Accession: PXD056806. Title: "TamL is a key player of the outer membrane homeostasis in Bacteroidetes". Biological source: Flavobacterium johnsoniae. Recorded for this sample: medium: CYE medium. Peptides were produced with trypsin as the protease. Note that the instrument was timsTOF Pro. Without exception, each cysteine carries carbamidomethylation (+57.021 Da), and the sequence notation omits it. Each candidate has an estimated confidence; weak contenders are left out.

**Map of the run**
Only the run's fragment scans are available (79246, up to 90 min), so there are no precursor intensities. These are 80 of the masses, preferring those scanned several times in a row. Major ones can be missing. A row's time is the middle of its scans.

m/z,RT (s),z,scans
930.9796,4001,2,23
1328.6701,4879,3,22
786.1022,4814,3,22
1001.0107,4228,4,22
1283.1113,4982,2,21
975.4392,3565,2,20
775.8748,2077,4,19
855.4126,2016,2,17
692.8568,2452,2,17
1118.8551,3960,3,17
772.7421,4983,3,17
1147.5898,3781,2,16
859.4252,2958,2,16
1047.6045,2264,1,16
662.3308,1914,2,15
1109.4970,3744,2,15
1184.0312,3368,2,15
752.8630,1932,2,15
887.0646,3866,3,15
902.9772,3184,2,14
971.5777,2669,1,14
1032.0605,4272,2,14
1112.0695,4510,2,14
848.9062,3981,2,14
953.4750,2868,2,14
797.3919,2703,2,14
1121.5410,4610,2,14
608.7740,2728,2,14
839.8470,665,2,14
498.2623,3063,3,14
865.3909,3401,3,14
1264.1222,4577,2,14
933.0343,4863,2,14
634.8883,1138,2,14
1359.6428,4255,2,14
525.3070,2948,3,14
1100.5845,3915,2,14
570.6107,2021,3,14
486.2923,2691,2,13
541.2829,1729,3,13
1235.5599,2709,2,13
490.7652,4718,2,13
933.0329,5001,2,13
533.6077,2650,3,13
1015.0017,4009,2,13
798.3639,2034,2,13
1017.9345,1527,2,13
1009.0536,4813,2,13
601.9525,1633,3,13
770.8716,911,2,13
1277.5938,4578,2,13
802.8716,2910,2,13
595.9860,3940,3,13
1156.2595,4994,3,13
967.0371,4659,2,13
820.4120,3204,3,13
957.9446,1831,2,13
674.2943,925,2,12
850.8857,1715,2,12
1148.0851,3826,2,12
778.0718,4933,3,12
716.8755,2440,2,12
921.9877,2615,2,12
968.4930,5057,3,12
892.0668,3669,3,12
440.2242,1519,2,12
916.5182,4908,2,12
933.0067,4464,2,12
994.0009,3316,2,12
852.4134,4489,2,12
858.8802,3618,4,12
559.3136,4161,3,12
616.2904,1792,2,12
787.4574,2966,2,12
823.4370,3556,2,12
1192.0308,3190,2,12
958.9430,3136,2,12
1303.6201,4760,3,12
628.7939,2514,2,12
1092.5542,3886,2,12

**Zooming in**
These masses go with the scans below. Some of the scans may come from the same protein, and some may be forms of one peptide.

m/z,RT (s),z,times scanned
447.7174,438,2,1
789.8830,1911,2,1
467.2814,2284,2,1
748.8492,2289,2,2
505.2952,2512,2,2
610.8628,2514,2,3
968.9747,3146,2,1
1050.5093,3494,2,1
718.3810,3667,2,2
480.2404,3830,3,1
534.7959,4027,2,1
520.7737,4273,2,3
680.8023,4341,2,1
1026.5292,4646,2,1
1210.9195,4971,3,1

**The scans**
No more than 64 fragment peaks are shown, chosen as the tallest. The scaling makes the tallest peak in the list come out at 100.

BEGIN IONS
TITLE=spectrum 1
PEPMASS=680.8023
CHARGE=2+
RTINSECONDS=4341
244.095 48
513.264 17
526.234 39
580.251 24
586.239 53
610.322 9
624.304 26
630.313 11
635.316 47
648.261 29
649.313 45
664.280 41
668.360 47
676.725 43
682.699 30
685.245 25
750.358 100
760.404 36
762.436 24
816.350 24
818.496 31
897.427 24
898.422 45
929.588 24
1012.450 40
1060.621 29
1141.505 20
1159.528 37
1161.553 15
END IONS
Best match: NSFDFTMNWAK
Posterior probability: 99%
Other candidates: none in contention
Peak identities:
* 649.313 = y5
* 750.358 = y6
* 897.427 = y7
* 1012.450 = y8
* 1141.505 = y9-H2O
* 1159.528 = y9

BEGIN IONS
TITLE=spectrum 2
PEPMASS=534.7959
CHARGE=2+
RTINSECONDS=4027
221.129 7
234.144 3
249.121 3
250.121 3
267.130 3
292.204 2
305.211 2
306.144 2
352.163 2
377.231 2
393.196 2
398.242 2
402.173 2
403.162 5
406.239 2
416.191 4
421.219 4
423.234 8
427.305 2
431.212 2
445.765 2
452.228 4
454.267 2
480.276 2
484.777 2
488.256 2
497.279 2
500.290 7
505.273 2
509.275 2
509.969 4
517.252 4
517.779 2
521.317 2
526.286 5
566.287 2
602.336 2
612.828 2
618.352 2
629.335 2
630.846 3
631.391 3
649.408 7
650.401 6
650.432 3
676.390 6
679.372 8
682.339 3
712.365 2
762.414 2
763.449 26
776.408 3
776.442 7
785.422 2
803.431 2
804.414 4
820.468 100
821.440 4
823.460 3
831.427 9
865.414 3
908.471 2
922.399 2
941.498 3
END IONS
Best match: TFGNIITFR
Posterior probability: 99%
Other candidates: none in contention
Peak identities:
* 221.129 = a2
* 249.121 = b2
* 306.144 = b3
* 398.242 = GNII internal
* 402.173 = b4-H2O
* 403.162 = b4-NH3
* 423.234 = y3
* 526.286 = precursor-NH3^2
* 629.335 = b6-NH3
* 631.391 = y5-H2O
* 649.408 = y5
* 763.449 = y6
* 803.431 = y7-NH3
* 820.468 = y7

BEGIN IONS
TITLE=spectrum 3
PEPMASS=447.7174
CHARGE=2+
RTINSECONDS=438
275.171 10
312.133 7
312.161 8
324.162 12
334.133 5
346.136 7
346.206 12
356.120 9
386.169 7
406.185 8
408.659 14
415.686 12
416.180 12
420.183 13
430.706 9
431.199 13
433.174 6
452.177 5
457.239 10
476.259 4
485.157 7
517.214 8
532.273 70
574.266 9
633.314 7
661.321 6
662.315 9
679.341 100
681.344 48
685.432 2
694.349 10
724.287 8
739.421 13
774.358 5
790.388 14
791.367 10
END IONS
Best match: SQFGEAQK
Posterior probability: 99%
Other candidates: none in contention
Peak identities:
* 275.171 = y2
* 346.136 = b3-NH3
* 346.206 = y3
* 386.169 = GEAQ internal
* 457.239 = y4-H2O
* 532.273 = y5
* 662.315 = y6-NH3
* 679.341 = y6

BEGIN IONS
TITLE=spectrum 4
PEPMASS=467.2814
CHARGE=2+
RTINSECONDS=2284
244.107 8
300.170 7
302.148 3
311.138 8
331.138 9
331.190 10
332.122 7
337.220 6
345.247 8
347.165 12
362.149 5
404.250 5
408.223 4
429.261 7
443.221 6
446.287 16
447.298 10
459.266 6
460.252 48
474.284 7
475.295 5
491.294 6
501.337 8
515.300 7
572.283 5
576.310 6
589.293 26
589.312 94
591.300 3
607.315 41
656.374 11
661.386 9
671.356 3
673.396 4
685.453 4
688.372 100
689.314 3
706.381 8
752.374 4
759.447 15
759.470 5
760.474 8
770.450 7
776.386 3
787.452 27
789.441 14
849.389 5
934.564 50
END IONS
Best match: RGFIDVVK
Posterior probability: 90%
Other candidates: none in contention
Peak identities:
* 345.247 = y3
* 446.287 = a4
* 474.284 = b4
* 572.283 = b5-NH3
* 589.312 = b5
* 671.356 = b6-NH3
* 688.372 = b6
* 759.447 = y7-H2O
* 787.452 = b7

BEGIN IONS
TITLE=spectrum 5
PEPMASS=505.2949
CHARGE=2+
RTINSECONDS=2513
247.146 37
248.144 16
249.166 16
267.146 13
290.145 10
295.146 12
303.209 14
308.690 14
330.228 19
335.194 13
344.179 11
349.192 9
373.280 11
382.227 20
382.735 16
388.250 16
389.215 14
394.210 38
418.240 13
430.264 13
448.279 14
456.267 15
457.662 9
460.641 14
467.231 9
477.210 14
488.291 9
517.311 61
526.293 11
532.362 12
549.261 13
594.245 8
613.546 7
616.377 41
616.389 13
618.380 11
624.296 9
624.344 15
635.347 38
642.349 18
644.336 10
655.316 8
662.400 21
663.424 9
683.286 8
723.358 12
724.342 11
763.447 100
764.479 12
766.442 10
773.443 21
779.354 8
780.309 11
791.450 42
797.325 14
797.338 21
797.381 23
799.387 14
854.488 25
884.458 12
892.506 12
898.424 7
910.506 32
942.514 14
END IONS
Best match: VFFVVDRK
Posterior probability: 99%
Other candidates: none in contention
Peak identities:
* 247.146 = b2
* 303.209 = y2
* 308.690 = y5^2
* 382.227 = y6^2
* 394.210 = b3
* 418.240 = y3
* 517.311 = y4
* 616.377 = y5
* 763.447 = y6
* 892.506 = y7-H2O
* 910.506 = y7

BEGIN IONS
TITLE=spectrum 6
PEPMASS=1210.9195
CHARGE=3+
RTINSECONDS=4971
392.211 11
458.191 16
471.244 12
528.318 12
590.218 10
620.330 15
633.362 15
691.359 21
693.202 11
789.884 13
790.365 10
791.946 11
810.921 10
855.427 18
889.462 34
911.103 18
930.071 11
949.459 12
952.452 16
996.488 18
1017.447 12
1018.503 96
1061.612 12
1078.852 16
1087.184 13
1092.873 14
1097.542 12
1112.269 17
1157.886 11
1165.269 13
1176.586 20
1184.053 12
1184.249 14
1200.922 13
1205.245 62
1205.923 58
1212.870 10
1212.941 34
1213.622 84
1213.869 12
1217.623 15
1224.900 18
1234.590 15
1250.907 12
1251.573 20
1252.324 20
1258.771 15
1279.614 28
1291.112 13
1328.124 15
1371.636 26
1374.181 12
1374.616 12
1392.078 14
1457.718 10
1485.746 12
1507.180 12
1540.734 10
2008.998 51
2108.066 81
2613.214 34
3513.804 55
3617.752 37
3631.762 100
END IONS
Best match: IATIFSYAANEEQSAIGEIVDENFEPTALDSSAK
Posterior probability: 90%
Other candidates: none in contention
Peak identities:
* 392.211 = y4
* 458.191 = VDEN internal
* 528.318 = b5-H2O
* 620.330 = y6
* 633.362 = b6
* 691.359 = y7
* 889.462 = y9
* 952.452 = y18-H2O^2
* 1018.503 = y10
* 1205.245 = precursor-NH3^3
* 1279.614 = y12
* 2008.998 = b19
* 2108.066 = b20
* 2613.214 = b24

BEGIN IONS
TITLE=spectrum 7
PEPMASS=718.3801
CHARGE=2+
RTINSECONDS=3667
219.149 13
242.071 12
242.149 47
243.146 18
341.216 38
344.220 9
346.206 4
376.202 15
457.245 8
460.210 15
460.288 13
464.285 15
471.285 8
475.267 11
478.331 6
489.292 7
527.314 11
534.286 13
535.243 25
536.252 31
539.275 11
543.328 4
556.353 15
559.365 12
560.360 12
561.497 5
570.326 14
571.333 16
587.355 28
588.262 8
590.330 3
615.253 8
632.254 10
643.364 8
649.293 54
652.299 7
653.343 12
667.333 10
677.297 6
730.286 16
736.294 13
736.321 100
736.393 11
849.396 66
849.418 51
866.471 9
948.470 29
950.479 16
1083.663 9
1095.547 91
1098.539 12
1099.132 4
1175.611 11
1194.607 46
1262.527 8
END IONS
Best match: LQVFVISNGTDSR
Posterior probability: 99%
Other candidates: none in contention
Peak identities:
* 242.149 = b2
* 341.216 = b3
* 460.210 = y4-H2O
* 535.243 = y5
* 539.275 = y10-H2O^2
* 570.326 = b5-NH3
* 587.355 = b5
* 632.254 = y6-NH3
* 649.293 = y6
* 736.321 = y7
* 849.396 = y8
* 948.470 = y9
* 1095.547 = y10
* 1194.607 = y11

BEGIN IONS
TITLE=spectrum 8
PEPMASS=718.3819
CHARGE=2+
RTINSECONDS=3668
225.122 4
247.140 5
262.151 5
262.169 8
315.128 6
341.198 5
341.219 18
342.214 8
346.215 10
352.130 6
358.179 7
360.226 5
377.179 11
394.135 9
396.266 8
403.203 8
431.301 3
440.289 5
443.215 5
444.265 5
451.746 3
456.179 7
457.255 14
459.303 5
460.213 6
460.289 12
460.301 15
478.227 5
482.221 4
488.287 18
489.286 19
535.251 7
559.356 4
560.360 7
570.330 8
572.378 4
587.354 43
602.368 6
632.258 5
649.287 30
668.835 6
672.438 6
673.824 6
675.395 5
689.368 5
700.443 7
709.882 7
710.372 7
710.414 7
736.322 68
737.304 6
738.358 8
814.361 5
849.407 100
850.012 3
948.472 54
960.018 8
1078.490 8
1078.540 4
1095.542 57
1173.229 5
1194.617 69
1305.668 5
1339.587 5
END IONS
The same precursor as scan 7 and at about the same time. The peaks in common include scan 7's b5, y5, y6, y7, y8, y9, y10 and y11.
Best match: LQVFVISNGTDSR
Posterior probability: 99%
Other candidates: none in contention
Peak identities:
* 225.122 = b2-NH3
* 262.151 = y2
* 341.219 = b3
* 346.215 = VFV internal
* 360.226 = FVI internal
* 377.179 = y3
* 460.213 = y4-H2O
* 460.289 = a4
* 478.227 = y4
* 488.287 = b4
* 535.251 = y5
* 559.356 = a5
* 570.330 = b5-NH3
* 587.354 = b5
* 632.258 = y6-NH3
* 649.287 = y6
* 700.443 = b6
* 736.322 = y7
* 849.407 = y8
* 948.472 = y9
* 1095.542 = y10
* 1194.617 = y11

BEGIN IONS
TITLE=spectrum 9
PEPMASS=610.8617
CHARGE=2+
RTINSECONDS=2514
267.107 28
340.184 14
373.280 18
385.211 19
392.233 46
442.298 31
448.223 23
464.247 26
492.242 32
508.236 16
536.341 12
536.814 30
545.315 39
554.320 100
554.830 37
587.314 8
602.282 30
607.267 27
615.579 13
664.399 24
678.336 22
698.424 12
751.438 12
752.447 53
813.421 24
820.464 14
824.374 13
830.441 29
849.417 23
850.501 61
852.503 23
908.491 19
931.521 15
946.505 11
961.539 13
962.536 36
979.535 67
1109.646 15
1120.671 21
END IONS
Best match: IKEVSQYILK
Posterior probability: 90%
Other candidates: none in contention
Peak identities:
* 373.280 = y3
* 492.242 = SQYI internal
* 536.341 = y4
* 545.315 = y9-H2O^2
* 554.320 = y9^2
* 664.399 = y5
* 751.438 = y6
* 830.441 = b7-H2O
* 850.501 = y7
* 961.539 = b8
* 979.535 = y8

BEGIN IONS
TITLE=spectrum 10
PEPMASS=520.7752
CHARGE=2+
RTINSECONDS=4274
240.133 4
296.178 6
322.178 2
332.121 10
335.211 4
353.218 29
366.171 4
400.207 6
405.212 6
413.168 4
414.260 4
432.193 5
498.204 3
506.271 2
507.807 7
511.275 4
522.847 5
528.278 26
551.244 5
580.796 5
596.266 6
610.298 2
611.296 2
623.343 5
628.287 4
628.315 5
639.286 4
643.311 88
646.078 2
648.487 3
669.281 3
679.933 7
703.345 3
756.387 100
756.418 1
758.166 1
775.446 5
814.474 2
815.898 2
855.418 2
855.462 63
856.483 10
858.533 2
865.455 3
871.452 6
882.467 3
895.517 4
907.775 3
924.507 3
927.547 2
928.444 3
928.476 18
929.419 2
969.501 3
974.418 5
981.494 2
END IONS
Best match: ANVIDSFFK
Posterior probability: 99%
Other candidates: none in contention
Peak identities:
* 528.278 = y4
* 643.311 = y5
* 756.387 = y6
* 855.462 = y7
* 969.501 = y8

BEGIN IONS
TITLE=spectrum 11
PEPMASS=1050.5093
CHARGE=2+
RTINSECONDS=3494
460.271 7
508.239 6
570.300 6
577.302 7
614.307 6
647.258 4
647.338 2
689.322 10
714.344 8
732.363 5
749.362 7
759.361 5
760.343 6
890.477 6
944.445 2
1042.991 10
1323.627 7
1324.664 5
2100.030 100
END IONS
Best match: YSVLNEAPSSYQTEAALEK
Posterior probability: 60%
Other candidates: anything else (40%)
Peak identities:
* 460.271 = y4
* 577.302 = b5
* 689.322 = b6-NH3
* 759.361 = b7-H2O
* 760.343 = b7-NH3
* 944.445 = b9-NH3
* 1323.627 = y12

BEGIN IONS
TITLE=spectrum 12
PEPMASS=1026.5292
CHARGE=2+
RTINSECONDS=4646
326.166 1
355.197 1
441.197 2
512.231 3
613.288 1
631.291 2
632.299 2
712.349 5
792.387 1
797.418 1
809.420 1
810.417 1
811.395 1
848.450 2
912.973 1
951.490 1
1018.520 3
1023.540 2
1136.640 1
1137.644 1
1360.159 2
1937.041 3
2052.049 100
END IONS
Best match: DLETATVDAITLFGDKNTK
Posterior probability: 90%
Other candidates: none in contention
Peak identities:
* 441.197 = b4-H2O
* 512.231 = b5-H2O
* 613.288 = b6-H2O
* 631.291 = b6
* 712.349 = b7-H2O
* 792.387 = y7-NH3
* 797.418 = y15^2
* 809.420 = y7
* 810.417 = y7 iso1
* 1023.540 = y9
* 1136.640 = y10
* 1137.644 = y10 iso1
* 1937.041 = y18
* 2052.049 = precursor

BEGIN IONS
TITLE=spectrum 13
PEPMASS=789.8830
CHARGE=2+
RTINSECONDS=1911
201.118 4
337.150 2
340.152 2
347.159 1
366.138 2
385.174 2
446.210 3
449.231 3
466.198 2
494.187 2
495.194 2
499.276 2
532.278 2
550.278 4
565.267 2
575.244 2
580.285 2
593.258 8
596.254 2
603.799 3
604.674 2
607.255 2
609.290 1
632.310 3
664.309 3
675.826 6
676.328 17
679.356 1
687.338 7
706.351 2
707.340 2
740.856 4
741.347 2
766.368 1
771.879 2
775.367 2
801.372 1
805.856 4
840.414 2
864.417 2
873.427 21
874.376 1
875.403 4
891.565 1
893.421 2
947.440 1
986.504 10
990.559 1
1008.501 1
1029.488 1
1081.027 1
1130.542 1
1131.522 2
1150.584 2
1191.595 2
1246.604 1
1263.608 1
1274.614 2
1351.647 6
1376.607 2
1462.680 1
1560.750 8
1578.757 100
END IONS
Best match: VESGGYIWHTTGSGK
Posterior probability: 99%
Other candidates: none in contention
Peak identities:
* 347.159 = TTGS internal
* 449.231 = y5
* 532.278 = y6-H2O
* 550.278 = y6
* 565.267 = a6
* 575.244 = b6-H2O
* 593.258 = b6
* 603.799 = y11^2
* 632.310 = y12^2
* 675.826 = y13^2
* 687.338 = y7
* 706.351 = b7
* 873.427 = y8
* 986.504 = y9
* 1029.488 = b9
* 1130.542 = b10
* 1246.604 = y12-NH3
* 1263.608 = y12
* 1462.680 = y14-NH3
* 1578.757 = precursor

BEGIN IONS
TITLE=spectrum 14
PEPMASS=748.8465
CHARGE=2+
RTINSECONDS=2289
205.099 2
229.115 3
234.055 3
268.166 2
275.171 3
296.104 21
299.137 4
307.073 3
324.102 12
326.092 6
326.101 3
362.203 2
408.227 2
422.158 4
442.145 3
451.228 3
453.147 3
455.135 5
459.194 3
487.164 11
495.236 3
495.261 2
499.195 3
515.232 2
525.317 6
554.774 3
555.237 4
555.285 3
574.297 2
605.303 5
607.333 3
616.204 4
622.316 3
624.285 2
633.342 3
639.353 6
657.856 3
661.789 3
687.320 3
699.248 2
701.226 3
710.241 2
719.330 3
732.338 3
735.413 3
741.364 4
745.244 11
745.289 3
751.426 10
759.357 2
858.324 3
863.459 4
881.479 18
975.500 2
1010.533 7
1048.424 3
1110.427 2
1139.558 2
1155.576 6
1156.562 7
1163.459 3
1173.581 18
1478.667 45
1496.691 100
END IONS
Best match: CYYEELNHLQK
Posterior probability: 99%
Other candidates: none in contention
Peak identities:
* 275.171 = y2
* 296.104 = a2
* 324.102 = b2
* 487.164 = b3
* 525.317 = y4
* 616.204 = b4
* 622.316 = y5-NH3
* 639.353 = y5
* 735.413 = y6-NH3
* 745.244 = b5
* 858.324 = b6
* 863.459 = y7-H2O
* 881.479 = y7
* 1010.533 = y8
* 1155.576 = y9-H2O
* 1156.562 = y9-NH3
* 1173.581 = y9

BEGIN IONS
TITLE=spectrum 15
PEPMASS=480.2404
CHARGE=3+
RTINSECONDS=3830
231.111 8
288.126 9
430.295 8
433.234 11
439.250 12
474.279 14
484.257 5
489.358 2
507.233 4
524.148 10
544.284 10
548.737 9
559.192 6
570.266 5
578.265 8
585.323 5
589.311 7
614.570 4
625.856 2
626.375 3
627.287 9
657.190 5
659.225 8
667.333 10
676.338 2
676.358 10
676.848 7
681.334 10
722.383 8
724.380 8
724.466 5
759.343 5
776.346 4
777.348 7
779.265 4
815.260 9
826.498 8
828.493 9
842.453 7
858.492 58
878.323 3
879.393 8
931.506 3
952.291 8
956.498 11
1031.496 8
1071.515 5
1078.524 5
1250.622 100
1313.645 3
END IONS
Best match: STYNDIRDWLR
Posterior probability: 99%
Other candidates: none in contention
Peak identities:
* 474.279 = y3
* 544.284 = y8^2
* 589.311 = y4
* 667.333 = y10-H2O^2
* 676.338 = y10^2
* 858.492 = y6
* 956.498 = y7-NH3
* 1250.622 = y9

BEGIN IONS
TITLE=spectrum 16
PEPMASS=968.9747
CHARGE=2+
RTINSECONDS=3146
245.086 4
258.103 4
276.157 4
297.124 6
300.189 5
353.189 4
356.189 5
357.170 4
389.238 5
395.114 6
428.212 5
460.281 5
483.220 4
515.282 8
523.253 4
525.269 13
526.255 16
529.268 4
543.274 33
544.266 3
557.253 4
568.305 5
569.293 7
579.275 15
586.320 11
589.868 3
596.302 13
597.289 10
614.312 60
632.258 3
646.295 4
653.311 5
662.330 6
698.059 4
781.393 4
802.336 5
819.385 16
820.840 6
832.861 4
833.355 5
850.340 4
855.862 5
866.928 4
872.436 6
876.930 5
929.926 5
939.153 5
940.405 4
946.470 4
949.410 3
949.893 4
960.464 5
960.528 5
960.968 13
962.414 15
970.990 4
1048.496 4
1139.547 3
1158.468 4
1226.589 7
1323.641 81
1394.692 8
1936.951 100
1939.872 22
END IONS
Best match: SVLNEAPSSYQTEAALEK
Posterior probability: 99%
Other candidates: none in contention
Peak identities:
* 276.157 = y2
* 300.189 = b3
* 389.238 = y3
* 428.212 = LNEA internal
* 460.281 = y4
* 515.282 = a5
* 525.269 = b5-H2O
* 526.255 = b5-NH3
* 543.274 = b5
* 586.320 = a6
* 596.302 = b6-H2O
* 597.289 = b6-NH3
* 614.312 = b6
* 653.311 = y12-H2O^2
* 662.330 = y12^2
* 819.385 = y15^2
* 866.928 = y16-H2O^2
* 872.436 = y8-NH3
* 960.464 = precursor-NH3^2
* 1048.496 = b10
* 1139.547 = y10
* 1226.589 = y11
* 1323.641 = y12
* 1394.692 = y13
* 1936.951 = precursor

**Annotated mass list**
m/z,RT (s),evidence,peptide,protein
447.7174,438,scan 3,SQFGEAQK,Type I restriction enzyme endonuclease subunit (A5FBL4)
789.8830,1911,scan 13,VESGGYIWHTTGSGK,Type I restriction enzyme endonuclease subunit (A5FBL4)
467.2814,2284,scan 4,RGFIDVVK,Type I restriction enzyme endonuclease subunit (A5FBL4)
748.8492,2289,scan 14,CYYEELNHLQK,Type I restriction enzyme endonuclease subunit (A5FBL4)
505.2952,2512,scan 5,VFFVVDRK,Type I restriction enzyme endonuclease subunit (A5FBL4)
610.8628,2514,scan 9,IKEVSQYILK,Type I restriction enzyme endonuclease subunit (A5FBL4)
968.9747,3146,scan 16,SVLNEAPSSYQTEAALEK,Type I restriction enzyme endonuclease subunit (A5FBL4)
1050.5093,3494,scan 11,YSVLNEAPSSYQTEAALEK (uncertain),"Type I restriction enzyme endonuclease subunit (A5FBL4), if the peptide is right"
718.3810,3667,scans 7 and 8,LQVFVISNGTDSR,Type I restriction enzyme endonuclease subunit (A5FBL4)
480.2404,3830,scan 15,STYNDIRDWLR,Type I restriction enzyme endonuclease subunit (A5FBL4)
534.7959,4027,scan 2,TFGNIITFR,Type I restriction enzyme endonuclease subunit (A5FBL4)
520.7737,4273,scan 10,ANVIDSFFK,Type I restriction enzyme endonuclease subunit (A5FBL4)
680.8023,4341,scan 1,NSFDFTMNWAK,Type I restriction enzyme endonuclease subunit (A5FBL4)
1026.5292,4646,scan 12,DLETATVDAITLFGDKNTK,Type I restriction enzyme endonuclease subunit (A5FBL4)
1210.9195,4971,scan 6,IATIFSYAANEEQSAIGEIVDENFEPTALDSSAK,Type I restriction enzyme endonuclease subunit (A5FBL4)

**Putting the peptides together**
- Scans 1, 2, 3, 4, 5, 6, 7, 8, 9, 10, 12, 13, 14, 15 and 16: 14 peptides of Type I restriction enzyme endonuclease subunit (Fjoh_4396, A5FBL4). These scans cover residues 26-43, 203-215, 226-236, 304-318, 338-345, 418-425, 519-528, 558-568, 576-609, 698-725, 750-757, 848-858 and 947-955 of its 1038 residues. Scan 11 may belong here too.